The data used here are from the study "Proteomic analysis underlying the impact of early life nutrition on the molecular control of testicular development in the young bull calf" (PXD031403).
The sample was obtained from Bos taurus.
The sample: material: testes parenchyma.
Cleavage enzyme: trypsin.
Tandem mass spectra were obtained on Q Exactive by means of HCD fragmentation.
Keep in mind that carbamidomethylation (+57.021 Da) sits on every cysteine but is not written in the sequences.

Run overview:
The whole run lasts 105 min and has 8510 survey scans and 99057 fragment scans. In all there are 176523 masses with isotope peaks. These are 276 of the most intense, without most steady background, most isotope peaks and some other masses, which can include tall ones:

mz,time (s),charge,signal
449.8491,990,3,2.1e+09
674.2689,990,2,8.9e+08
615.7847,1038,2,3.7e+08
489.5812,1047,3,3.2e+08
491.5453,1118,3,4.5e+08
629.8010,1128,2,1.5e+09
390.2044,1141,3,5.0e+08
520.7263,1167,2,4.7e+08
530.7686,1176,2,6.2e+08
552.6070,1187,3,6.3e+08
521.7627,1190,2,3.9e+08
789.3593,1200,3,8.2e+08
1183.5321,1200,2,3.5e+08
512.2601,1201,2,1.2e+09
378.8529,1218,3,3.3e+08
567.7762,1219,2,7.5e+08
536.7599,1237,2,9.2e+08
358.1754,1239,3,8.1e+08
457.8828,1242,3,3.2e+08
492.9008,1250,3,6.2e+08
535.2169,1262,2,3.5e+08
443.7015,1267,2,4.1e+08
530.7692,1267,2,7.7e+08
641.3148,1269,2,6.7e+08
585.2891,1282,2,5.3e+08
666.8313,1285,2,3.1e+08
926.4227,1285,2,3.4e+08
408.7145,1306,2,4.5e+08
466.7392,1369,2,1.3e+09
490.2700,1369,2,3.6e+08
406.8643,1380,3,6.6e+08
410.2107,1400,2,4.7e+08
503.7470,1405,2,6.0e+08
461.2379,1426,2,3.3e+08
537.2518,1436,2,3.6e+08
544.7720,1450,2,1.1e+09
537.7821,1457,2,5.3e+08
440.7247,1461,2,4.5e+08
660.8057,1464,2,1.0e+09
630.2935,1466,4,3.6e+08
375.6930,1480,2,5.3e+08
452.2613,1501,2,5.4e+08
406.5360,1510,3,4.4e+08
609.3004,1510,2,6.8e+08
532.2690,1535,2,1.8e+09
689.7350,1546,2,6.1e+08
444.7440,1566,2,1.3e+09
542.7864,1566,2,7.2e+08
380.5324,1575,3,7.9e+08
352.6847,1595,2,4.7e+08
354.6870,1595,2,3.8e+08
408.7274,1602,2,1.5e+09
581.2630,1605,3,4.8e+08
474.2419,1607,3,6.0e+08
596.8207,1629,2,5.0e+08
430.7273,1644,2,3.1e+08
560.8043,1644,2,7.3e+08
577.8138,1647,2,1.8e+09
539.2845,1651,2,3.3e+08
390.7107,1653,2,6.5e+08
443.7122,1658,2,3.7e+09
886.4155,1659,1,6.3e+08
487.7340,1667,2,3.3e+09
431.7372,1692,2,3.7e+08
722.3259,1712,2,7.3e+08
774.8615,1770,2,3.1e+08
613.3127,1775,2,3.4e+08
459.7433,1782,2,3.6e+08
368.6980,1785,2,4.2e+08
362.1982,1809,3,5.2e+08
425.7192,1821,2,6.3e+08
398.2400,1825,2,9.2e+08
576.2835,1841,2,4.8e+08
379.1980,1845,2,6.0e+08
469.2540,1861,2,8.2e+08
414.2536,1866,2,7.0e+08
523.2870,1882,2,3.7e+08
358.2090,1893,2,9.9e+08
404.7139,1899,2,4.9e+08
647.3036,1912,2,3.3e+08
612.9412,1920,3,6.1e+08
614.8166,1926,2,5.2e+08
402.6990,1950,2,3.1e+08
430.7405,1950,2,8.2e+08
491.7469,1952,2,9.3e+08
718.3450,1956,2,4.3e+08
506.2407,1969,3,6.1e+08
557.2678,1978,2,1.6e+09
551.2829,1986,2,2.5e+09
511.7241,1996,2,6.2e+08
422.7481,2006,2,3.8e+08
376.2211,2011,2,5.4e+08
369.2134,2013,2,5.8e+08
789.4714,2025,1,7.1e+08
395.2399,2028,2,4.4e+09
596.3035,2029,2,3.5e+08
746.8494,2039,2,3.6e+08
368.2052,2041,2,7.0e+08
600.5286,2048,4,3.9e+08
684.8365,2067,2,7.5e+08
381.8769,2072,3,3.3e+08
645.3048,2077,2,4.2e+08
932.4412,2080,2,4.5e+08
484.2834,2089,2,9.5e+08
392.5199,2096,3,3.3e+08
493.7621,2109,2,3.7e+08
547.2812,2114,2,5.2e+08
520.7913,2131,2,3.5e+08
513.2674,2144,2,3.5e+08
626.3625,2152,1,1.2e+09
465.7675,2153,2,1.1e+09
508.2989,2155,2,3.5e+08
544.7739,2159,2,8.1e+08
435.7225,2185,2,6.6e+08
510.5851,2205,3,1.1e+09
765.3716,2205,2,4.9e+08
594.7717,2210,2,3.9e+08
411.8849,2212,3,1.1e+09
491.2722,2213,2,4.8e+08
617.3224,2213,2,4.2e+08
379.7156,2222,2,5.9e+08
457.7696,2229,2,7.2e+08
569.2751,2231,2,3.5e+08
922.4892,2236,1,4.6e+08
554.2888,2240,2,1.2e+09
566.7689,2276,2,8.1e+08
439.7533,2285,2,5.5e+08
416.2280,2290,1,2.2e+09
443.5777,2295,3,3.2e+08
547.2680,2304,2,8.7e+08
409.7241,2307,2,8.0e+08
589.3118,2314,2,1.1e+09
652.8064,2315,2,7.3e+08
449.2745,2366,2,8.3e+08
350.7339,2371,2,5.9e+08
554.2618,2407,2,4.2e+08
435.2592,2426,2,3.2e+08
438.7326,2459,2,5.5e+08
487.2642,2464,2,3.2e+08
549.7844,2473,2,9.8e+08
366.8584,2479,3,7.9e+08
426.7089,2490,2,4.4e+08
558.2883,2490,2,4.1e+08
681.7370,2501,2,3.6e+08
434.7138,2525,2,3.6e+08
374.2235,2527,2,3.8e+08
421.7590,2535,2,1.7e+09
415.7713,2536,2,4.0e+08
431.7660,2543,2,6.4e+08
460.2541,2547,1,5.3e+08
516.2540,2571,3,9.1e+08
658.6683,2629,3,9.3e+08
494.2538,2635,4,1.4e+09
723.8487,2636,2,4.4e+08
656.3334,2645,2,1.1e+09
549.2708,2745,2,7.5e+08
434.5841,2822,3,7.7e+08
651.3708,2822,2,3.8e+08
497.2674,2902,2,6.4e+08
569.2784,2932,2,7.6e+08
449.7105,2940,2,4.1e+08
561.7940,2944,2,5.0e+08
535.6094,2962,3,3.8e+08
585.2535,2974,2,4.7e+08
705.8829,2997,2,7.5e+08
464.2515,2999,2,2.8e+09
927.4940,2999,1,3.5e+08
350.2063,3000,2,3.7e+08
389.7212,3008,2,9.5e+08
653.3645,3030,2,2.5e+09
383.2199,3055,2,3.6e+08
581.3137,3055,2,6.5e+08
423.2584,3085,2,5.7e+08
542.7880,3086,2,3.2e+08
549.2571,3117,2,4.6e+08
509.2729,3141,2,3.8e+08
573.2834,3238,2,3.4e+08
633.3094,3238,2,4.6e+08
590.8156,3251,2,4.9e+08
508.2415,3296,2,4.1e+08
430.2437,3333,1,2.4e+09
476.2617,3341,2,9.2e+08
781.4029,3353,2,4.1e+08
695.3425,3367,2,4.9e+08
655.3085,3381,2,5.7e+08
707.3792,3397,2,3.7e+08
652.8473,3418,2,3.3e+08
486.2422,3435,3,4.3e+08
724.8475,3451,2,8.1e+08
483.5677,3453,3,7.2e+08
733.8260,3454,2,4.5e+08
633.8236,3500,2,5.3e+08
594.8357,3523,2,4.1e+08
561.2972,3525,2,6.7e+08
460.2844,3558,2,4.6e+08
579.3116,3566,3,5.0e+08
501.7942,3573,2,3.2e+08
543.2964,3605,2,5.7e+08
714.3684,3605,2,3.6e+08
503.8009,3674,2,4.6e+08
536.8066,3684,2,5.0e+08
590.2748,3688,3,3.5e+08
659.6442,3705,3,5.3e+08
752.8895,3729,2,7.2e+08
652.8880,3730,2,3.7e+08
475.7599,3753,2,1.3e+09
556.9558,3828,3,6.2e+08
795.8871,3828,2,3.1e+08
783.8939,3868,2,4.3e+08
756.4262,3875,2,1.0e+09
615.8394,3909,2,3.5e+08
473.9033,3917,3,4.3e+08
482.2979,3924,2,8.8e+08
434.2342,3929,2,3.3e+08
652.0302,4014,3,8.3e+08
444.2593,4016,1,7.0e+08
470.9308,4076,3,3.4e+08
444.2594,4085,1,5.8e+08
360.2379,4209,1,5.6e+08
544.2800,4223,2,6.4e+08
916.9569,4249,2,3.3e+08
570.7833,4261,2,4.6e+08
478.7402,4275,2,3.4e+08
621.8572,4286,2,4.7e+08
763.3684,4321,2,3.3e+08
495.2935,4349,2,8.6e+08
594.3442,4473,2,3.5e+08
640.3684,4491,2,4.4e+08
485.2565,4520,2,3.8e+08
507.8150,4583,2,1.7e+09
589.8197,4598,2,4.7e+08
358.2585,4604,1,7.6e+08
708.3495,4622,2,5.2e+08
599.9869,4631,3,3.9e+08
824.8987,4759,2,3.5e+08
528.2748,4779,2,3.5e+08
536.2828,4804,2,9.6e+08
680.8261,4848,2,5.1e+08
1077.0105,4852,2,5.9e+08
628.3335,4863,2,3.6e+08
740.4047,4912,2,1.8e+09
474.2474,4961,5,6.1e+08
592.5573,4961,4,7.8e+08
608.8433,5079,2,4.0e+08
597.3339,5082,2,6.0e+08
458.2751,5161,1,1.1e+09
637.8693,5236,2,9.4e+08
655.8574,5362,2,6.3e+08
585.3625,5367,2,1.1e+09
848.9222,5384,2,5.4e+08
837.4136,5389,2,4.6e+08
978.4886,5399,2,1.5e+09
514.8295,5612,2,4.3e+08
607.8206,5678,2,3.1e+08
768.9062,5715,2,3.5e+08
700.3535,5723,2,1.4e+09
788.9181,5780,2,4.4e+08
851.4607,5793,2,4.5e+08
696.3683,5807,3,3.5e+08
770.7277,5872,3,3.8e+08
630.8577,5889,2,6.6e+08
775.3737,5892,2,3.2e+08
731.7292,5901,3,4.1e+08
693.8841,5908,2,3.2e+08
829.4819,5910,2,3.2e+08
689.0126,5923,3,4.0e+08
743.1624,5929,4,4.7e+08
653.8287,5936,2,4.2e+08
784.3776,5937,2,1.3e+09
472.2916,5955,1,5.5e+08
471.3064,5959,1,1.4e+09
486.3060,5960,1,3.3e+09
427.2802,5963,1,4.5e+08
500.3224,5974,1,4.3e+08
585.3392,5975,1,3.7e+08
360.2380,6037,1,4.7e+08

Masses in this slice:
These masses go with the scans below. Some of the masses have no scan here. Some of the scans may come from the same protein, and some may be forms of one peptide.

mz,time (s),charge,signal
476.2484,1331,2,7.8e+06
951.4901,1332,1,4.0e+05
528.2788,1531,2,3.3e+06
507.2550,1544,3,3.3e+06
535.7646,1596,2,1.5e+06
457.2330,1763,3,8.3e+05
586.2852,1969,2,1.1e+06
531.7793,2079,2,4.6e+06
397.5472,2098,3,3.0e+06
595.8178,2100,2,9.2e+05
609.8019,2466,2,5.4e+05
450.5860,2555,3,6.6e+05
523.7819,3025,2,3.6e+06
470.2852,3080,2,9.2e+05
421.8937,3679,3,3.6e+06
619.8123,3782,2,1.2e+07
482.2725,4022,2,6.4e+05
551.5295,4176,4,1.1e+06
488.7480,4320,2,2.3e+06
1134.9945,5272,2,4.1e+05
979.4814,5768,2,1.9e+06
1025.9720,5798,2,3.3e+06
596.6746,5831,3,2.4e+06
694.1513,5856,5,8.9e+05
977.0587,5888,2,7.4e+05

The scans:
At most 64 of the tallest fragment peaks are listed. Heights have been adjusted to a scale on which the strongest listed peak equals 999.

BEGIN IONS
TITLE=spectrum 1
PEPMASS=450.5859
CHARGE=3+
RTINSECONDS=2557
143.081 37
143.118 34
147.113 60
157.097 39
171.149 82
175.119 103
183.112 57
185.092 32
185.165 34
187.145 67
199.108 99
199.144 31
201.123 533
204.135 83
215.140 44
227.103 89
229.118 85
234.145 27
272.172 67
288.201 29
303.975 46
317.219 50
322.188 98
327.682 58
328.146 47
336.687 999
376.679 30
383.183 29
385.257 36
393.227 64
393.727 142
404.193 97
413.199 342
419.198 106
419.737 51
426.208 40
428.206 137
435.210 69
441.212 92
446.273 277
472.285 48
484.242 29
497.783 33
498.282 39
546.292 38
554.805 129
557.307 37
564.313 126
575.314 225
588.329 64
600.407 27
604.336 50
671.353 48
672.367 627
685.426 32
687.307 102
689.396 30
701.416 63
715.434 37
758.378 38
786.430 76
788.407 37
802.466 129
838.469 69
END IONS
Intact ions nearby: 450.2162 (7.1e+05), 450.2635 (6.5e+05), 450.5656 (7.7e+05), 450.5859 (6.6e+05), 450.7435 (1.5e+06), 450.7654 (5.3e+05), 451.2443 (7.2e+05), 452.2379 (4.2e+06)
Peak annotations: 175.119 = y1 +R, 288.201 = y2 +L, 588.329 = y4 +HY, 701.416 = y5 +L, 838.469 = y6 +H, 419.737 = y6++, 497.783 = y8++ +GV, 554.805 = y9++ +N, 604.336 = y10++ +V, 143.081 = b2 +AA, 546.292 = y9-NH3++, 498.282 = y8++ iso1
Candidate: AAVNGVHLHYLR
Match confidence: 90%
Other contenders: none
Protein: Biphenyl hydrolase like (BPHL, F1MFG7)

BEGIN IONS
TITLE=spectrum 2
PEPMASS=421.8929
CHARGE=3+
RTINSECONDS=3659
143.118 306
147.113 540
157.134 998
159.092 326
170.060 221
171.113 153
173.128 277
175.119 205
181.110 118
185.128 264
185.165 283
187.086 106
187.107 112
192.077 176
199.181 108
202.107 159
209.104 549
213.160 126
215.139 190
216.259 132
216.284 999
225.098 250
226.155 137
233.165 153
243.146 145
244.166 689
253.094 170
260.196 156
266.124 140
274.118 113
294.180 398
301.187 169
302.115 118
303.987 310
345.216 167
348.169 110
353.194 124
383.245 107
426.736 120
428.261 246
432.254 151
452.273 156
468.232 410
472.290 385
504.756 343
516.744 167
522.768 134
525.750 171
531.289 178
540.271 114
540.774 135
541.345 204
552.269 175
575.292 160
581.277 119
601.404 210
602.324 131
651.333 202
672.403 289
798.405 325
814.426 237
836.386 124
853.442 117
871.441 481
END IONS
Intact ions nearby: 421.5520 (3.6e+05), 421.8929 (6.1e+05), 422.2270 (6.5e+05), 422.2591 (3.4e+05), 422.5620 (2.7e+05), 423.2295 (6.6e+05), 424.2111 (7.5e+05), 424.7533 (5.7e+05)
Peak annotations: 147.113 = y1 +K, 244.166 = y2 +P, 345.216 = y3 +T, 531.289 = y4 +W, 814.426 = y6 +PW, 871.441 = y7 +G, 504.756 = y8++ +H, 540.271 = y9++ +A, 185.128 = b2 +AL, 226.155 = y2-H2O, 853.442 = y7-H2O, 157.134 = a2, 266.124 = internal AHG, 159.092 = imm(W), 540.774 = y9++ iso1
Candidate: ALAHGPWWTPK
Match confidence: 99%
Other contenders: none
Protein: 1-phosphatidylinositol 4,5-bisphosphate phosphodiesterase delta-1 (PLCD1, P10895)

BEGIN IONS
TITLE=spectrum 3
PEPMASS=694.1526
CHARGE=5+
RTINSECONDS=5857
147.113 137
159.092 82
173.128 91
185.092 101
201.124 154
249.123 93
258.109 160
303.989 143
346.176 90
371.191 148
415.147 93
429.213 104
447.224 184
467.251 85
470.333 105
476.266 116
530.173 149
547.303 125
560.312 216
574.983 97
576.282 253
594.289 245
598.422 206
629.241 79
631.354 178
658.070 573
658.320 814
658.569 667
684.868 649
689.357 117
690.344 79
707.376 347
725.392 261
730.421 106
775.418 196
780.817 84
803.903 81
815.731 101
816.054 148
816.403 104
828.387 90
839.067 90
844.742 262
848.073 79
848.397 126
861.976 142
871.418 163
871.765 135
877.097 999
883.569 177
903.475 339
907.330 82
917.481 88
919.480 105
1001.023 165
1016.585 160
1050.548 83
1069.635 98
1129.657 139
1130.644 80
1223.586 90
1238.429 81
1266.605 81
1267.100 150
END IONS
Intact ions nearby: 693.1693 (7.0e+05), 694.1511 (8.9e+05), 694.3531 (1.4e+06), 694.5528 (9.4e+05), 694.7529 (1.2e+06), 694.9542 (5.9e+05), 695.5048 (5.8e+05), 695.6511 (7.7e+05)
Peak annotations: 147.113 = y1 +K, 470.333 = y4 +PLL, 598.422 = y5 +K, 883.569 = y8 +GLD, 1069.635 = y9 +W, 861.976 = y14++, 574.983 = y14+++, 919.480 = y15++ +D, 1001.023 = y16++ +Y, 1050.548 = y17++ +V, 815.731 = y20+++ +DDD, 1266.605 = y21++ +S, 844.742 = y21+++, 877.097 = y22+++ +P, 201.124 = b2 +IS, 725.392 = b6, 346.176 = b3-H2O, 560.312 = b5-H2O, 707.376 = b6-H2O, 173.128 = a2, 415.147 = internal PSDD, 530.173 = internal PSDDD, 629.241 = internal PSDDDV, 159.092 = imm(W), 1267.100 = y21++ iso1
Candidate: ISYLTFLPSDDDVYDCKVEHWGLDKPLLK
Match confidence: 99%
Other contenders: none
Protein: MHC lymphocyte antigen (MHC LA DQA alpha-5, Q30301)
Further peaks fit a co-eluting peptide: QEIIQDLAAMVR, 2+, precursor 693.87. Ions: 258.109 = b2, 371.191 = b3, 476.266 = y4, 547.303 = y5, 775.418 = y7, 903.475 = y8

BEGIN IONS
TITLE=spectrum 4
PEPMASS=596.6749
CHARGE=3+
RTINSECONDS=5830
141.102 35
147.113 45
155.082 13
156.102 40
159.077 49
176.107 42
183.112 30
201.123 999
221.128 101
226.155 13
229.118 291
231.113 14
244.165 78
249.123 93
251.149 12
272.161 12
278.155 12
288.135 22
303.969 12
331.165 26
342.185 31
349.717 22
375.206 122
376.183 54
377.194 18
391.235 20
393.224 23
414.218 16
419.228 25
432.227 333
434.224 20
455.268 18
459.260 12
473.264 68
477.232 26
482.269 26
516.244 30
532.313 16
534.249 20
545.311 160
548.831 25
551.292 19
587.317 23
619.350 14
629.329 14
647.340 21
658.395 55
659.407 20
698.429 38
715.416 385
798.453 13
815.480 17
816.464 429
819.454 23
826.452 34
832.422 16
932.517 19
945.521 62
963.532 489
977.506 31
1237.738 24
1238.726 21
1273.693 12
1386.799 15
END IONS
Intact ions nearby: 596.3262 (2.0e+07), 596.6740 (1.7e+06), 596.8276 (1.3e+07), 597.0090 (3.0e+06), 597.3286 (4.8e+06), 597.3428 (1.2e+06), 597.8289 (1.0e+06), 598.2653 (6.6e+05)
Peak annotations: 147.113 = y1 +K, 244.165 = y2 +P, 698.429 = y6, 349.717 = y6++, 1237.738 = y11, 815.480 = y15++, 159.077 = b2 +SA, 551.292 = b6, 977.506 = b10, 226.155 = y2-H2O
Candidate: SAAAIHPSLEIPMLIPK
Match confidence: 90%
Other contenders: none
Protein: Phosphoribosyl pyrophosphate synthase-associated protein 2 (PRPSAP2, A2VDS0)
Further peaks fit a co-eluting peptide: DIFTGLIGPMK, 2+, precursor 596.33. Ions: 229.118 = b2, 278.155 = y2, 375.206 = y3, 432.227 = y4, 477.232 = b4, 545.311 = y5, 647.340 = b6, 658.395 = y6, 715.416 = y7, 816.464 = y8, 963.532 = y9

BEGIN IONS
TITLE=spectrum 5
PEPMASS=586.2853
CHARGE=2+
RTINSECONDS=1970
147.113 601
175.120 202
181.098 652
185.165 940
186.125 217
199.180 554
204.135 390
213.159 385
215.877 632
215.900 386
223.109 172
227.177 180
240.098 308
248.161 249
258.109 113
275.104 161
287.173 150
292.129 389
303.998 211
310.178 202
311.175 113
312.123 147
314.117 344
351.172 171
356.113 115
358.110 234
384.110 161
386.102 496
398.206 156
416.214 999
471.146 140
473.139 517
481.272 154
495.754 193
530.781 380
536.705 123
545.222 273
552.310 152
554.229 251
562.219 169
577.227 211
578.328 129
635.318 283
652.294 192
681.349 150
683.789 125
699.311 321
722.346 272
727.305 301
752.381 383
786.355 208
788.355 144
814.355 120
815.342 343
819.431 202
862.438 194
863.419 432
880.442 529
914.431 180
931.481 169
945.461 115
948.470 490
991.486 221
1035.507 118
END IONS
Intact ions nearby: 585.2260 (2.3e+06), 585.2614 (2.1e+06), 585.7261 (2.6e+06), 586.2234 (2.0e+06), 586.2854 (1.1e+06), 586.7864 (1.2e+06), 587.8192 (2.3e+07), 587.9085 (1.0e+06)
Peak annotations: 147.113 = y1 +K, 310.178 = y2 +Y, 552.310 = y4 +EL, 681.349 = y5 +E, 752.381 = y6 +A, 880.442 = y7 +Q, 292.129 = b2 +YQ, 862.438 = y7-H2O, 863.419 = y7-NH3, 991.486 = y8-NH3, 495.754 = y8-H2O++, 275.104 = b2-NH3
Candidate: YQQAEELYK
Match confidence: 99%
Other contenders: none
Protein: Kinesin light chain 3 (KLC3, Q2TBQ9)

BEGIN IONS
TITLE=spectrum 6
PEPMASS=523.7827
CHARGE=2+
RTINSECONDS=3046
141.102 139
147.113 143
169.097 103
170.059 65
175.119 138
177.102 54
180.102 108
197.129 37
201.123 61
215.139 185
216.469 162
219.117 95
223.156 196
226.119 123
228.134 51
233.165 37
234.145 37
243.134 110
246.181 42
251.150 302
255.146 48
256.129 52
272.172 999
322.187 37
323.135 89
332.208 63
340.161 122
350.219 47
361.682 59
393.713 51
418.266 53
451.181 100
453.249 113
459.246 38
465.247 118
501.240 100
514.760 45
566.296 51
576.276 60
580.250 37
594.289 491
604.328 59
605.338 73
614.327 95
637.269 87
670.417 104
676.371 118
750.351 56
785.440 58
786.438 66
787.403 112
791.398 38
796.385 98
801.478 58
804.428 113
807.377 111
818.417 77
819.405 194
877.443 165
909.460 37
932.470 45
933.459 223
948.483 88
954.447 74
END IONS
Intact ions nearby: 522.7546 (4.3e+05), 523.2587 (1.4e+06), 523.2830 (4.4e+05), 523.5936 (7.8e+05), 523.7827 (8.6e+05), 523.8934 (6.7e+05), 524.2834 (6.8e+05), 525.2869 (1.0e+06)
Peak annotations: 147.113 = y1 +K, 246.181 = y2 +V, 605.338 = y5 +MDL, 676.371 = y6 +A, 804.428 = y7 +Q, 243.134 = b2 +IE, 787.403 = y7-NH3, 393.713 = y7-H2O++, 215.139 = a2
Candidate: IEQAMDLVK
Match confidence: 99%
Other contenders: none
Protein: TSC22 domain family member 4 (TSC22D4, E1BFH5)
Further peaks fit a co-eluting peptide: ANEHQGIGFLNDPR, 3+, precursor 523.26. Ions: 175.119 = y1, 272.172 = y2, 501.240 = y4, 580.250 = b5, 614.327 = y5, 637.269 = b6, 750.351 = b7, 807.377 = b8, 818.417 = y7, 954.447 = b9

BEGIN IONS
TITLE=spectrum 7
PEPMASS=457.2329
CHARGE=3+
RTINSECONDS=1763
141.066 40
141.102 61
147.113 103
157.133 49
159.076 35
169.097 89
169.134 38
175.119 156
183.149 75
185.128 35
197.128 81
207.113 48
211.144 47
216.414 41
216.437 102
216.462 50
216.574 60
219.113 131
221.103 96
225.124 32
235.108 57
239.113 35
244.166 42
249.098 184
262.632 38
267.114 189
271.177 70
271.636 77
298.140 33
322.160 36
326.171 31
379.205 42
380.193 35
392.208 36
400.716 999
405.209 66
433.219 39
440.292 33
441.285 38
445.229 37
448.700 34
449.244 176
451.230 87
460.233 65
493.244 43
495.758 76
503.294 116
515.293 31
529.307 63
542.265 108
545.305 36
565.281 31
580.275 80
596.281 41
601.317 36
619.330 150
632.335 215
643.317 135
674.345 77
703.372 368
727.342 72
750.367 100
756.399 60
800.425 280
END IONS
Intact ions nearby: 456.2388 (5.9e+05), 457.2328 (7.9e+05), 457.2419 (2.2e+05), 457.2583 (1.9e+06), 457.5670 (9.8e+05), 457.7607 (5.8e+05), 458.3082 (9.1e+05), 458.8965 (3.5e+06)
Peak annotations: 175.119 = y1 +R, 405.209 = y3 +TE, 542.265 = y4 +H, 271.636 = y4++, 643.317 = y5 +T, 322.160 = y5++, 756.399 = y6 +L, 460.233 = y7++ +Y, 495.758 = y8++ +A, 267.114 = b2 +EH, 380.193 = b3 +I, 451.230 = b4 +A, 262.632 = y4-H2O++, 249.098 = b2-H2O, 433.219 = b4-H2O, 596.281 = b5-H2O, 239.113 = a2
Candidate: EHIAYLTHTER
Match confidence: 99%
Other contenders: none
Protein: Tuftelin-interacting protein 11 (TFIP11, Q29RR5)
Further peaks fit a co-eluting peptide: IPAETLNR, 2+, precursor 457.26. Ions: 211.144 = b2, 503.294 = y4, 632.335 = y5, 703.372 = y6, 800.425 = y7

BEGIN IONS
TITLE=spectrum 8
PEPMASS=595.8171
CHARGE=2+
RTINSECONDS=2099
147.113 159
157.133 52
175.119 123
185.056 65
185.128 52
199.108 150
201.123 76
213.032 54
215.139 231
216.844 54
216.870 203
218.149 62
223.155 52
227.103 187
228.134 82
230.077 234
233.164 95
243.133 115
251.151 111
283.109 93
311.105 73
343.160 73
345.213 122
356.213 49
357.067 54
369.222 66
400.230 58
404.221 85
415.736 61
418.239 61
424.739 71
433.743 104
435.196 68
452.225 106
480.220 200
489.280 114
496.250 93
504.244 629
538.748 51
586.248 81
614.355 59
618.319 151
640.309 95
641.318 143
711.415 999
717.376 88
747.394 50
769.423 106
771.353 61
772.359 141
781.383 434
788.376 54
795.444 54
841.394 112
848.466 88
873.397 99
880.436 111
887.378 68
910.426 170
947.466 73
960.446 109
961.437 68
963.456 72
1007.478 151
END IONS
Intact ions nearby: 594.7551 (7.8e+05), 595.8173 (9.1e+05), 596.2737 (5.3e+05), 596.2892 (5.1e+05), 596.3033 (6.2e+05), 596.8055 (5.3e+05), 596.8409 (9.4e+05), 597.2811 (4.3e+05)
Peak annotations: 175.119 = y1 +R, 400.230 = y4 +PAG, 614.355 = y6 +TL, 711.415 = y7 +P, 356.213 = y7++, 848.466 = y8 +H, 424.739 = y8++, 230.077 = b2 +ND, 343.160 = b3 +L, 480.220 = b4 +H, 415.736 = y8-H2O++, 452.225 = a4
Candidate: NDLHPTLPAGR
Match confidence: 99%
Other contenders: none
Protein: Cell cycle control protein 50A (TMEM30A, Q17QL5)

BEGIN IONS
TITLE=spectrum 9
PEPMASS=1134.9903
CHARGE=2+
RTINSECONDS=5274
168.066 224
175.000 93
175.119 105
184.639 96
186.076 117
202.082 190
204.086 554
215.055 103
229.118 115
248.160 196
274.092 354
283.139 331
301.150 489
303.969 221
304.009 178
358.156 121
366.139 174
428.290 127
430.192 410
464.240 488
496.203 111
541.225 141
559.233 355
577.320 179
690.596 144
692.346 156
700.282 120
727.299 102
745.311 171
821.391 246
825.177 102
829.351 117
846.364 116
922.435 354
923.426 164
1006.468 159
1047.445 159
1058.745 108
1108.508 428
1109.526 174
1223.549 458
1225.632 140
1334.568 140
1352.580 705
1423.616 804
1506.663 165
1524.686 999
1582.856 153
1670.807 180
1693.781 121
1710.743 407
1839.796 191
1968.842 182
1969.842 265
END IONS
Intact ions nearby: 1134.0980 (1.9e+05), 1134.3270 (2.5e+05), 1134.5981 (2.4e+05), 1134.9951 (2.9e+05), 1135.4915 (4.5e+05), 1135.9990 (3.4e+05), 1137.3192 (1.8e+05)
Peak annotations: 248.160 = y2 +TK, 464.240 = y4 +SE, 577.320 = y5 +L, 692.346 = y6 +D, 821.391 = y7 +E, 922.435 = y8 +T, 1108.508 = y9 +W, 1223.549 = y10 +D, 1352.580 = y11 +E, 1423.616 = y12 +A, 1524.686 = y13 +T, 1710.743 = y14 +W, 1839.796 = y15 +E, 1968.842 = y16 +E, 202.082 = b2 +NS, 301.150 = b3 +V, 430.192 = b4 +E, 559.233 = b5 +E, 745.311 = b6 +W, 846.364 = b7 +T, 1334.568 = y11-H2O, 1506.663 = y13-H2O, 283.139 = b3-H2O, 541.225 = b5-H2O, 727.299 = b6-H2O, 229.118 = internal VE, 1969.842 = y16 iso1
Candidate: NSVEEWTAEDWTEDLSETK
Match confidence: 99%
Other contenders: none
Protein: Ubiquitin associated protein 2 (UBAP2, E1BA82)

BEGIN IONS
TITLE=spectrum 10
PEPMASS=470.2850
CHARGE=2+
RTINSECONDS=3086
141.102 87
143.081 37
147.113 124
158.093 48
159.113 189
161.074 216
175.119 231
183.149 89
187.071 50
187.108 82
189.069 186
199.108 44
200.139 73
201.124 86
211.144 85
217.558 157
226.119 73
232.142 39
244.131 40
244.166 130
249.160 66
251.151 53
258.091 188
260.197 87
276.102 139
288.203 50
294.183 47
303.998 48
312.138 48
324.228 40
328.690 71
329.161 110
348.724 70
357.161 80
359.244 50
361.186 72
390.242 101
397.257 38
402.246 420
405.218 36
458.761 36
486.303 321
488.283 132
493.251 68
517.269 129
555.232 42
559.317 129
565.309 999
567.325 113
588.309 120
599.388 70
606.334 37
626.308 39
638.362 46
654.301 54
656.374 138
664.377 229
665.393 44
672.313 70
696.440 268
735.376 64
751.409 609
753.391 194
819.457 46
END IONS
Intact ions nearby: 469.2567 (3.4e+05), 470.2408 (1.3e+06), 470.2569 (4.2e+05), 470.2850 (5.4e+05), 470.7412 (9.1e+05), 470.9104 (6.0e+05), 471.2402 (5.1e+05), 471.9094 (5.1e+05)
Peak annotations: 175.119 = y1 +R, 288.203 = y2 +L, 486.303 = y4 +PT, 599.388 = y5 +L, 696.440 = y6 +P, 348.724 = y6++, 143.081 = b2 +AA, 244.131 = b3 +T, 158.093 = y1-NH3, 390.242 = y7-H2O++, 226.119 = b3-H2O
Candidate: AATPLPTLR
Match confidence: 99%
Other contenders: none
Protein: TSC22 domain family member 4 (TSC22D4, E1BFH5)
Further peaks fit a co-eluting peptide: GMSVYGLGR, 2+, precursor 470.24. Ions: 189.069 = b2, 232.142 = y2, 276.102 = b3, 402.246 = y4, 565.309 = y5, 664.377 = y6, 751.409 = y7

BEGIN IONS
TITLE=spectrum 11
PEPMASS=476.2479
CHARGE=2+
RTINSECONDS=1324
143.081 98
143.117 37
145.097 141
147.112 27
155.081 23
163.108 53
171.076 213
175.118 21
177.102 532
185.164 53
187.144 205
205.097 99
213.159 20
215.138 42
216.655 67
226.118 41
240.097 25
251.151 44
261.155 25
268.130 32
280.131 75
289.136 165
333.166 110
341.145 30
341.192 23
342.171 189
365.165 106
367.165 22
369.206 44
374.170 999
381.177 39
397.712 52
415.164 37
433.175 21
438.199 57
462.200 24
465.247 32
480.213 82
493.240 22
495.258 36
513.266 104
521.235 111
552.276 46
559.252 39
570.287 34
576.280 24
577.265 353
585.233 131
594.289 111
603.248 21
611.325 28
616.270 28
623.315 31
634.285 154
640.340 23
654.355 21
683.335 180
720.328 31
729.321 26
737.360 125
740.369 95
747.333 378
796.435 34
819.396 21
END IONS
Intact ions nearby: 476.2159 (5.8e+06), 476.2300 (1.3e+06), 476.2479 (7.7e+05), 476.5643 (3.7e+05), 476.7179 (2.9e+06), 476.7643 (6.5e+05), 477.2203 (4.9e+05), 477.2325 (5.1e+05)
Peak annotations: 147.112 = y1 +K, 261.155 = y2 +N, 495.258 = y4 +AY, 552.276 = y5 +G, 623.315 = y6 +A, 737.360 = y7 +N, 215.138 = b2 +TL, 268.130 = y5-NH3++, 720.328 = y7-NH3, 187.144 = a2
Candidate: TLNAGAYNK
Match confidence: 90%
Other contenders: none
Protein: Palmitoyl-protein thioesterase 1 (PPT1, P45478)

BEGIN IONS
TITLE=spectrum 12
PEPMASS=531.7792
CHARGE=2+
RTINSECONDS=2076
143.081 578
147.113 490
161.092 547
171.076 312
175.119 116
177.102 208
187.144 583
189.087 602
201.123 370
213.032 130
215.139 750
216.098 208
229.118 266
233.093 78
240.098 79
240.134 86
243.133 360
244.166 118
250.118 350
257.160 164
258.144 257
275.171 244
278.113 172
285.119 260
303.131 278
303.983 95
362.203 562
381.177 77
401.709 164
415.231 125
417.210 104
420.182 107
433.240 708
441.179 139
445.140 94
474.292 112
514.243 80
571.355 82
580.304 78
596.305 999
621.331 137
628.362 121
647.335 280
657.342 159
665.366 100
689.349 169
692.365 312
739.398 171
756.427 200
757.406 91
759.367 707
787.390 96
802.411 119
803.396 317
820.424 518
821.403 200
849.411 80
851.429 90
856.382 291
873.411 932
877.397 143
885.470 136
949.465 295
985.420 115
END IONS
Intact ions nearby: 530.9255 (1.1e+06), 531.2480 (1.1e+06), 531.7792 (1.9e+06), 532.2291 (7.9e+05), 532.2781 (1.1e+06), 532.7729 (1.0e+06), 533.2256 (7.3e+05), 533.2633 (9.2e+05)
Relative to scan 6, this peptide measures about 15.99 Da heavier. The peaks in common include that scan's b2 and y1. Shifted by that mass: scan 6's y5 to 621.331, y6 to 692.365, y7 to 820.424.
Peak annotations: 147.113 = y1 +K, 474.292 = y4 +DLV, 621.331 = y5 +M[Oxidation], 692.365 = y6 +A, 820.424 = y7 +Q, 949.465 = y8 +E, 243.133 = b2 +IE, 628.362 = y6-CH4SO, 756.427 = y7-CH4SO, 802.411 = y7-H2O, 803.396 = y7-NH3, 401.709 = y7-H2O++, 885.470 = y8-CH4SO, 215.139 = a2
Candidate: IEQAM[Oxidation]DLVK
Match confidence: 99%
Other contenders: none
Protein: TSC22 domain family member 4 (TSC22D4, E1BFH5)

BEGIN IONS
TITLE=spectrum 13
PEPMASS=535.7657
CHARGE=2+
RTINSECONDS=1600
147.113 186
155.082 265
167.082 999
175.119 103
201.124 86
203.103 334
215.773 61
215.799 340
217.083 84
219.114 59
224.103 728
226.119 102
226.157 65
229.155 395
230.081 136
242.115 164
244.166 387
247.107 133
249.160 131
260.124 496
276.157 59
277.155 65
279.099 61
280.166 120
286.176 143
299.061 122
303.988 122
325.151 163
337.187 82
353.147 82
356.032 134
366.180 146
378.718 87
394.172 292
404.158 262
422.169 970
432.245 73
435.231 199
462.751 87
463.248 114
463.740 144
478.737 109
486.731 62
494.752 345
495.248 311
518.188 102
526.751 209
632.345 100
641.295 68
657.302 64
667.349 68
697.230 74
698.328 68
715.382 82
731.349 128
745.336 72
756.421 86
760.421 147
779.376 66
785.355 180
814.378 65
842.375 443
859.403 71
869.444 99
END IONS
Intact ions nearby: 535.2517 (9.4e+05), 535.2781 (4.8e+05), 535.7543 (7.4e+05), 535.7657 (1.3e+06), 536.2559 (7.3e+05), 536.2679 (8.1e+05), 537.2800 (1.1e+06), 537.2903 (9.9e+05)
Peak annotations: 229.155 = y2 +PL, 286.176 = y3 +G, 869.444 = y8, 435.231 = y8++, 463.740 = y9++ +G, 657.302 = b7, 785.355 = b8 +Q, 842.375 = b9 +G, 667.349 = y6-H2O, 814.378 = a9
Candidate: SGGPSRDQGPL
Match confidence: 99%
Other contenders: none
Protein: MHC lymphocyte antigen (MHC LA DQA alpha-5, Q30301)

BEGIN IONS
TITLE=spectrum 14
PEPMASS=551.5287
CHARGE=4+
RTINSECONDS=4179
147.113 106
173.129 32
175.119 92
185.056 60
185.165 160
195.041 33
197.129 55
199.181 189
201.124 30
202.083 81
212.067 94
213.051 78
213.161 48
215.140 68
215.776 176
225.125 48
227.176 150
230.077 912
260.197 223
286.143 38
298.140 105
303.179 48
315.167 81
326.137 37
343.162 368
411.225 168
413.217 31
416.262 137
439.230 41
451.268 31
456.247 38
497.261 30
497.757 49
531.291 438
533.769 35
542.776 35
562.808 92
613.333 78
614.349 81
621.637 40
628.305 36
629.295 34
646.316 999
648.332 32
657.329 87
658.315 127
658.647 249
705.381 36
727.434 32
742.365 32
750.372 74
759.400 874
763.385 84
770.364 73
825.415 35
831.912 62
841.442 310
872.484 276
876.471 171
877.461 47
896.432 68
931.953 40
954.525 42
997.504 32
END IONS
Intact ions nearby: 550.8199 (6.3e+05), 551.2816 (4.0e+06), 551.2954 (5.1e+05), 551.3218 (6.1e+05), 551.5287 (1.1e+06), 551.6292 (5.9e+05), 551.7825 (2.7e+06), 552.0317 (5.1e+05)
Peak annotations: 175.119 = y1 +R, 451.268 = y3 +IY, 531.291 = y8++, 657.329 = y10++ +HD, 750.372 = y11++ +W, 831.912 = y12++ +Y, 896.432 = y13++ +E, 931.953 = y14++ +A, 621.637 = y14+++, 213.161 = b2 +LV, 648.332 = y10-H2O++, 185.165 = a2
Candidate: LVQAEYWHDPIREDIYR
Match confidence: 90%
Other contenders: none
Protein: Palmitoyl-protein thioesterase 1 (PPT1, P45478)

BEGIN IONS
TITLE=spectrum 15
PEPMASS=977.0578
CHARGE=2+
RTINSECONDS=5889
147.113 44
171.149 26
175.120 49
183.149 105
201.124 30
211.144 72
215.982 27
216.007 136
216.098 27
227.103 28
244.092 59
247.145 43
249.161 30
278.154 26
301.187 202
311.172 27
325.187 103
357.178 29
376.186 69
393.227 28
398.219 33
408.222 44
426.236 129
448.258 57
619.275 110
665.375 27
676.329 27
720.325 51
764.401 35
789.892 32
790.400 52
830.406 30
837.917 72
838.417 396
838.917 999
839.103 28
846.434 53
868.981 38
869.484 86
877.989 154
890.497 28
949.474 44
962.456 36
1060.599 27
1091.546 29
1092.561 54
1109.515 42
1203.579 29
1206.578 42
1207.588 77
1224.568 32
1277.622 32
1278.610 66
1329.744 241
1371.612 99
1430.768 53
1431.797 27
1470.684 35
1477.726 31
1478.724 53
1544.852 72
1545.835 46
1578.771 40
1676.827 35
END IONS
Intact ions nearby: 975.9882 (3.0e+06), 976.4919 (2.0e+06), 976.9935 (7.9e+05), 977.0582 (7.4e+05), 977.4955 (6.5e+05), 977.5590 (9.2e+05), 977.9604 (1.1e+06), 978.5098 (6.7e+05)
Peak annotations: 147.113 = y1 +K, 301.187 = y3 +PG, 448.258 = y4 +F, 890.497 = y8, 1060.599 = y10 +AV, 1329.744 = y13 +PTA, 665.375 = y13++, 1544.852 = y15 +NT, 877.989 = y17++ +PI, 764.401 = y15-NH3++, 868.981 = y17-H2O++, 869.484 = y17-NH3++, 171.149 = a2, 325.187 = internal PIN, 426.236 = internal PINT
Candidate: VVPINTPTAAVDLTLFPGK
Match confidence: 99%
Other contenders: none
Protein: tRNA (34-2'-O)-methyltransferase regulator WDR6 (WDR6, A7Z052)
Further peaks fit a co-eluting peptide: ENIQVFDFELTPEDMK, 2+, precursor 977.96. Ions: 244.092 = b2, 278.154 = y2, 357.178 = b3, 619.275 = y5, 720.325 = y6, 962.456 = y8, 1109.515 = y9, 1371.612 = y11, 1470.684 = y12

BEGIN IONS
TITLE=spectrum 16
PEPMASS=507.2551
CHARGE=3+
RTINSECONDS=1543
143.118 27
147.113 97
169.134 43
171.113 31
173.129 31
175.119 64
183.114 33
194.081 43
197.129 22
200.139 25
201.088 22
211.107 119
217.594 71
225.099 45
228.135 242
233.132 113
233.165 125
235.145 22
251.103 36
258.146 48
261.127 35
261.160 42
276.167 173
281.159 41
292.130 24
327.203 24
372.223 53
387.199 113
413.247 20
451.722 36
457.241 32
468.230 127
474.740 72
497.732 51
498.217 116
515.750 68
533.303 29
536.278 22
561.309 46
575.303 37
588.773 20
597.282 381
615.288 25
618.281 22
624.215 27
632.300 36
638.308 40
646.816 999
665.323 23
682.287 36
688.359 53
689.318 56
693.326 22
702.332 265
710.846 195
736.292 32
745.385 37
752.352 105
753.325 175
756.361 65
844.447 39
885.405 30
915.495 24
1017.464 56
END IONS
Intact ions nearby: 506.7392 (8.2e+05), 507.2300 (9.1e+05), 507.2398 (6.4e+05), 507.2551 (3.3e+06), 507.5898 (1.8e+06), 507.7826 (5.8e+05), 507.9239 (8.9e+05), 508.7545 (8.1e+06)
Peak annotations: 175.119 = y1 +R, 276.167 = y2 +T, 561.309 = y4 +RE, 281.159 = y4++, 387.199 = y6++ +PD, 451.722 = y7++ +E, 515.750 = y8++ +Q, 597.282 = y9++ +Y, 646.816 = y10++ +V, 710.846 = y11++ +Q, 228.135 = b2 +VQ, 327.203 = b3 +V, 756.361 = y6-NH3, 885.405 = y7-NH3, 588.773 = y9-NH3++, 638.308 = y10-NH3++, 702.332 = y11-NH3++, 211.107 = b2-NH3, 200.139 = a2, 292.130 = internal YQ
Candidate: VQVYQEPDRETR
Match confidence: 99%
Other contenders: none
Protein: Phosphoribosyl pyrophosphate synthase-associated protein 2 (PRPSAP2, A2VDS0)

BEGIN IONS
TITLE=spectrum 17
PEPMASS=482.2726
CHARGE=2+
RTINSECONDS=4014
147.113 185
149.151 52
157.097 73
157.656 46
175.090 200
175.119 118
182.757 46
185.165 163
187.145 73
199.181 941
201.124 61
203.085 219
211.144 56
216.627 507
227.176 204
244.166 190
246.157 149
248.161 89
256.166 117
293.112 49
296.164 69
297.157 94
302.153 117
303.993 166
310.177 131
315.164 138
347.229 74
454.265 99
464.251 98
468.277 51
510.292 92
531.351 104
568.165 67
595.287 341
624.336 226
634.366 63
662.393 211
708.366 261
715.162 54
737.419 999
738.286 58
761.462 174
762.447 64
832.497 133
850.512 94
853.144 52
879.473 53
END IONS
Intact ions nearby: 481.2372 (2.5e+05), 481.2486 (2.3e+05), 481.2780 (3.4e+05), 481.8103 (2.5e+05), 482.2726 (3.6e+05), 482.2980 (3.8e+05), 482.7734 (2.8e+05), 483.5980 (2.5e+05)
Peak annotations: 147.113 = y1 +K, 248.161 = y2 +T, 347.229 = y3 +V, 531.351 = y5 +AL, 662.393 = y6 +M, 761.462 = y7 +V, 832.497 = y8 +A, 203.085 = b2 +MA, 302.153 = b3 +V, 175.090 = a2
Candidate: MAVMALVTK
Match confidence: 99%
Other contenders: none
Protein: 5'-deoxynucleotidase HDDC2 (HDDC2, Q0P565)

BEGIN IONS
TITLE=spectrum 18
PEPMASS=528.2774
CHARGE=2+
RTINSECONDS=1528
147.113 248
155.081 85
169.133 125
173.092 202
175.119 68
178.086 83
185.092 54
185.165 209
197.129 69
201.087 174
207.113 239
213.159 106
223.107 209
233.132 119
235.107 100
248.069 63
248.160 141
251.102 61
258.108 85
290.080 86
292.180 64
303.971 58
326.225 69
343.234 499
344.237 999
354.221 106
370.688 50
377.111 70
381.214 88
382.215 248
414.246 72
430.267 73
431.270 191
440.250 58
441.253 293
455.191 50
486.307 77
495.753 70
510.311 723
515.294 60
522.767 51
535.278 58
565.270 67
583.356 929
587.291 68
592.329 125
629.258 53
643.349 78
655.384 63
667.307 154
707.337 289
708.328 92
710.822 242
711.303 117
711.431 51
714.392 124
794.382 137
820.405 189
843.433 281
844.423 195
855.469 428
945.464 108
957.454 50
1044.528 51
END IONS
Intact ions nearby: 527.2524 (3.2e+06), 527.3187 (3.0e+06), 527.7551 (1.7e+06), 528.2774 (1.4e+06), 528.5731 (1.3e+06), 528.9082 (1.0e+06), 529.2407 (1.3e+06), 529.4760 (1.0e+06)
Peak annotations: 175.119 = y1 +R, 486.307 = y4 +PTL, 583.356 = y5 +P, 292.180 = y5++, 855.469 = y8 +GSQ, 201.087 = b2 +AE, 258.108 = b3 +G, 667.307 = b7, 455.191 = b5-H2O, 173.092 = a2
Candidate: AEGSQPPTLR
Match confidence: 99%
Other contenders: none
Protein: ATPase family AAA domain-containing protein 3 (ATAD3, A7YWC4)
Further peaks fit a co-eluting peptide: LVEAQTPAAR, 2+, precursor 528.30. Ions: 213.159 = b2, 414.246 = y4, 515.294 = y5, 643.349 = y6, 714.392 = y7, 843.433 = y8

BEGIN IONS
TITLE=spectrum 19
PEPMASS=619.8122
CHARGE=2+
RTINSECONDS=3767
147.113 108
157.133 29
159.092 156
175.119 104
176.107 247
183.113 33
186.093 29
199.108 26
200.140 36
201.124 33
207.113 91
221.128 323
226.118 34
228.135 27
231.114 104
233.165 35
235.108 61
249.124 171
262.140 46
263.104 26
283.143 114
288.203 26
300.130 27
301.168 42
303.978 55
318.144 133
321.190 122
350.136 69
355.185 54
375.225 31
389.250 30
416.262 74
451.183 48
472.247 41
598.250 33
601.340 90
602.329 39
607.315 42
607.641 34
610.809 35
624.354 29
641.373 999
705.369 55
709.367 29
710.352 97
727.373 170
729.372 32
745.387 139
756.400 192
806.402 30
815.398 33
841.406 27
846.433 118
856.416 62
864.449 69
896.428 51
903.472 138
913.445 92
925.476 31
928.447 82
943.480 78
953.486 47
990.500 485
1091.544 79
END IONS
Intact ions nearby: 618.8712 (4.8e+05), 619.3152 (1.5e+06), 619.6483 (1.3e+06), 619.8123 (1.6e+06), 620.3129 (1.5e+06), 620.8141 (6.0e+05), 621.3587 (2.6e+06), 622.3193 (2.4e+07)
Peak annotations: 175.119 = y1 +R, 288.203 = y2 +L, 416.262 = y4 +GA, 641.373 = y6 +PQ, 321.190 = y6++, 756.400 = y7 +D, 903.472 = y8 +F, 990.500 = y9 +S, 1091.544 = y10 +T, 249.124 = b2 +FT, 598.250 = b5 +SFD, 231.114 = b2-H2O, 318.144 = b3-H2O, 221.128 = a2, 610.809 = precursor-H2O++, 207.113 = internal SF-CO, 226.118 = internal PQ, 235.108 = internal SF, 263.104 = internal FD, 350.136 = internal SFD, 451.183 = internal TSFD
Candidate: FTSFDPQGALR
Match confidence: 99%
Other contenders: none
Protein: a variant or close relative of MHC lymphocyte antigen (MHC LA DQA alpha-5, Q30301)

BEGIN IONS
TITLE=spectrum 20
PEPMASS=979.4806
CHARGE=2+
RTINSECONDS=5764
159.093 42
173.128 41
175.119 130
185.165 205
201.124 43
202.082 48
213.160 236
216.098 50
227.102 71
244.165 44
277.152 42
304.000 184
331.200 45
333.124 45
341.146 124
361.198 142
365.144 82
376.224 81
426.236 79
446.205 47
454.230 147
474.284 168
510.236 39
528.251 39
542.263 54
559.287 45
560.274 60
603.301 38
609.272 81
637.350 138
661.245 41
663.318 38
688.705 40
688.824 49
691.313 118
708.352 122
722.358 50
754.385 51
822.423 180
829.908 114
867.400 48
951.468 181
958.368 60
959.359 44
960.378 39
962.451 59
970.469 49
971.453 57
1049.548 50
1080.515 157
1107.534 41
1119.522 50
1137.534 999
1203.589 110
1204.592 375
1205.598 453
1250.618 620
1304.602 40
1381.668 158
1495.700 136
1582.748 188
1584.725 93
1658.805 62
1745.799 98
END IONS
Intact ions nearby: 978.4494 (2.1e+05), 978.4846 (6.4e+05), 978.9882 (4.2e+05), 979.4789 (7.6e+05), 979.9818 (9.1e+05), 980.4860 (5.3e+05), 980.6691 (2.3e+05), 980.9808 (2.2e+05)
Peak annotations: 175.119 = y1 +R, 361.198 = y2 +W, 474.284 = y3 +L, 637.350 = y4 +Y, 822.423 = y6 +NA, 951.468 = y7 +E, 1080.515 = y8 +E, 1137.534 = y9 +G, 1250.618 = y10 +L, 1381.668 = y11 +M, 1495.700 = y12 +N, 1582.748 = y13 +S, 1745.799 = y14 +Y, 213.160 = b2 +VL, 376.224 = b3 +Y, 559.287 = b5-H2O, 560.274 = b5-NH3, 691.313 = b6-NH3, 185.165 = a2, 970.469 = precursor-H2O++, 202.082 = internal SN, 333.124 = internal SNM, 365.144 = internal YSN, 446.205 = internal SNML, 159.093 = imm(W)
Candidate: VLYSNMLGEENAYLWR
Match confidence: 99%
Other contenders: none
Protein: Solute carrier family 25 member 3 (SLC25A3, P12234)

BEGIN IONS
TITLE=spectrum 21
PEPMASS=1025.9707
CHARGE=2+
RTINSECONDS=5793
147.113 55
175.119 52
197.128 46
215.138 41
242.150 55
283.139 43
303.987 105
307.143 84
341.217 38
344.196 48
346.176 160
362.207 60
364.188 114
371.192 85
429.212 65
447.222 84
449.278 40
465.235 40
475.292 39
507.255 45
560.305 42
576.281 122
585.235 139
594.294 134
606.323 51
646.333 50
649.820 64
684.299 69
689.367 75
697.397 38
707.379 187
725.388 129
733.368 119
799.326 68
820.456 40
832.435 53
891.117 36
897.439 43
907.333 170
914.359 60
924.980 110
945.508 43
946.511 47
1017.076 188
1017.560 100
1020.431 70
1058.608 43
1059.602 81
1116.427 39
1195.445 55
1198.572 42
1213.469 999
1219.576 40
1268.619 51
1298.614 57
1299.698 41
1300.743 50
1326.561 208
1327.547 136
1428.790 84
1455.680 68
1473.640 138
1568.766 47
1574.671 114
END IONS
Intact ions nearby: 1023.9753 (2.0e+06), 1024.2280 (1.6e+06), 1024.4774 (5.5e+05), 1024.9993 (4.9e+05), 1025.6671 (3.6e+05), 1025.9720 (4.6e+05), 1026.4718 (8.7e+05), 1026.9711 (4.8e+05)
Peak annotations: 147.113 = y1 +K, 307.143 = y2 +C, 585.235 = y4 +YD, 684.299 = y5 +V, 799.326 = y6 +D, 914.359 = y7 +D, 1116.427 = y9 +SD, 1213.469 = y10 +P, 1326.561 = y11 +L, 1473.640 = y12 +F, 1574.671 = y13 +T, 364.188 = b3 +ISY, 725.388 = b6 +LTF, 1195.445 = y10-H2O, 346.176 = b3-H2O, 560.305 = b5-H2O, 707.379 = b6-H2O, 820.456 = b7-H2O, 697.397 = a6, 197.128 = internal LT-H2O, 215.138 = internal LT, 344.196 = internal LTF-H2O, 362.207 = internal LTF, 465.235 = internal SYLT, 475.292 = internal LTFL
Candidate: ISYLTFLPSDDDVYDCK
Match confidence: 99%
Other contenders: none
Protein: MHC lymphocyte antigen (MHC LA DQA alpha-5, Q30301)

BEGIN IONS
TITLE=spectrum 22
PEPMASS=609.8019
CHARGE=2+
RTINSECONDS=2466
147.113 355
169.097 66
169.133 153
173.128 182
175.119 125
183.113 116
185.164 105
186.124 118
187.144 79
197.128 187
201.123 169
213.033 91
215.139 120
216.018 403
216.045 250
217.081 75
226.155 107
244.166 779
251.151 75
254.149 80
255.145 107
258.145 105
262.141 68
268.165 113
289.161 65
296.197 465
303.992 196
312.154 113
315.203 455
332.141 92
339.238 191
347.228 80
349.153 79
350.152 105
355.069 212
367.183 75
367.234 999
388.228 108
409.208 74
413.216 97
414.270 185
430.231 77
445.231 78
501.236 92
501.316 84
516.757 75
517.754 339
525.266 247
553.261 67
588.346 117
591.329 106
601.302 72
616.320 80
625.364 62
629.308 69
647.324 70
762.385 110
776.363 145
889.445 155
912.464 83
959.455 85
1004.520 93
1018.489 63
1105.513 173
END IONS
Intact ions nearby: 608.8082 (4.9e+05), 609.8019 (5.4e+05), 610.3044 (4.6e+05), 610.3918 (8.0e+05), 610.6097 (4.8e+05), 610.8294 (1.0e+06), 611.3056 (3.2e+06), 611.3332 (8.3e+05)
Peak annotations: 147.113 = y1 +K, 262.141 = y2 +D, 647.324 = y5 +FHT, 776.363 = y6 +E, 889.445 = y7 +L, 445.231 = y7++, 1018.489 = y8 +E, 1105.513 = y9 +S, 553.261 = y9++, 201.123 = b2 +IS, 629.308 = y5-H2O, 501.236 = y8-NH3++, 183.113 = b2-H2O, 312.154 = b3-H2O, 173.128 = a2, 601.302 = precursor-NH3++
Candidate: ISELEFHTDK
Match confidence: 99%
Other contenders: none
Protein: PH-interacting protein (PHIP, F1MPF7)

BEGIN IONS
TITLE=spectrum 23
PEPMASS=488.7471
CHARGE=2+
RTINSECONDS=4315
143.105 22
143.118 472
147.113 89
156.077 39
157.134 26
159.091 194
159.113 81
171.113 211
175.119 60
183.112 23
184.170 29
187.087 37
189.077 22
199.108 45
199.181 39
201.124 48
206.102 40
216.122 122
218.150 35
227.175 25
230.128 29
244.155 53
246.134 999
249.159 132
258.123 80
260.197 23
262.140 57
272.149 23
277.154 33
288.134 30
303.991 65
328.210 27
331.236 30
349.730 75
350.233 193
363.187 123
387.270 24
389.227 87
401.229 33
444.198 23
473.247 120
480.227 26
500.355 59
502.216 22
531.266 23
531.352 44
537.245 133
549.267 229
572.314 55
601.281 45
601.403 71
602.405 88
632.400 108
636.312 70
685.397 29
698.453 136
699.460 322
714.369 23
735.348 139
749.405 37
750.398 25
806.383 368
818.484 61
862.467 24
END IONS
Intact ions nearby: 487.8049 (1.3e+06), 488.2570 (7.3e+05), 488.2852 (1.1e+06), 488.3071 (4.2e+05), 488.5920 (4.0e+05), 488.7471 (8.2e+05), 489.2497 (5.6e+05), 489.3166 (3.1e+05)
Peak annotations: 147.113 = y1 +K, 262.140 = y2 +D, 363.187 = y3 +T, 549.267 = y4 +W, 735.348 = y5 +W, 806.383 = y6 +A, 171.113 = b2 +GI, 143.118 = a2, 159.091 = imm(W)
Candidate: GIAWWTDK
Match confidence: 99%
Other contenders: none
Protein: Cell cycle control protein 50A (TMEM30A, Q17QL5)
Further peaks fit a co-eluting peptide: LYPTLVIR, 2+, precursor 487.80. Ions: 175.119 = y1, 277.154 = b2, 387.270 = y3, 500.355 = y4, 601.403 = y5, 698.453 = y6

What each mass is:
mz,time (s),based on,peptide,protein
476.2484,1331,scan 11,TLNAGAYNK,PPT1
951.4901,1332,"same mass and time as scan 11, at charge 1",TLNAGAYNK,PPT1
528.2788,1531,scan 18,AEGSQPPTLR,ATAD3
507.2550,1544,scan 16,VQVYQEPDRETR,PRPSAP2
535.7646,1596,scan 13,SGGPSRDQGPL,MHC LA DQA alpha-5
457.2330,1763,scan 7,EHIAYLTHTER,TFIP11
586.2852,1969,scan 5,YQQAEELYK,KLC3
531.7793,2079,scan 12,IEQAM[Oxidation]DLVK,TSC22D4
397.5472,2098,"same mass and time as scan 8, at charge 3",NDLHPTLPAGR,TMEM30A
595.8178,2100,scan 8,NDLHPTLPAGR,TMEM30A
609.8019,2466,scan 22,ISELEFHTDK,PHIP
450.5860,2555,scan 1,AAVNGVHLHYLR,BPHL
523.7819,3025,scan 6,IEQAMDLVK,TSC22D4
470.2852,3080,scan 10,AATPLPTLR,TSC22D4
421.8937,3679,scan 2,ALAHGPWWTPK,PLCD1
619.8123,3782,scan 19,FTSFDPQGALR,a variant or close relative of MHC LA DQA alpha-5
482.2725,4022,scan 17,MAVMALVTK,HDDC2
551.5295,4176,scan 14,LVQAEYWHDPIREDIYR,PPT1
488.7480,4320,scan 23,GIAWWTDK,TMEM30A
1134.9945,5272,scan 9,NSVEEWTAEDWTEDLSETK,UBAP2
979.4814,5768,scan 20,VLYSNMLGEENAYLWR,SLC25A3
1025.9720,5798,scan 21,ISYLTFLPSDDDVYDCK,MHC LA DQA alpha-5
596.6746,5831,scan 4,SAAAIHPSLEIPMLIPK,PRPSAP2
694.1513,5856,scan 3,ISYLTFLPSDDDVYDCKVEHWGLDKPLLK,MHC LA DQA alpha-5
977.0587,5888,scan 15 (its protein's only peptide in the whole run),VVPINTPTAAVDLTLFPGK,WDR6 (rests on one peptide)

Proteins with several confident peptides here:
- Scans 3, 13, 19 and 21: 4 peptides of MHC lymphocyte antigen (MHC LA DQA alpha-5, Q30301) or of its close relatives.
- Scans 4 and 16: 2 peptides of Phosphoribosyl pyrophosphate synthase-associated protein 2 (PRPSAP2, A2VDS0). These scans cover residues 49-60 and 233-249 of its 369 residues.
- Scans 6, 10 and 12: 2 peptides of TSC22 domain family member 4 (TSC22D4, E1BFH5). These scans cover residues 223-231 and 342-350 of its 415 residues.
- Scans 8 and 23: 2 peptides of Cell cycle control protein 50A (TMEM30A, Q17QL5). These scans cover residues 203-210 and 280-290 of its 361 residues.
- Scans 11 and 14: 2 peptides of Palmitoyl-protein thioesterase 1 (PPT1, P45478). These scans cover residues 166-174 and 180-196 of its 306 residues.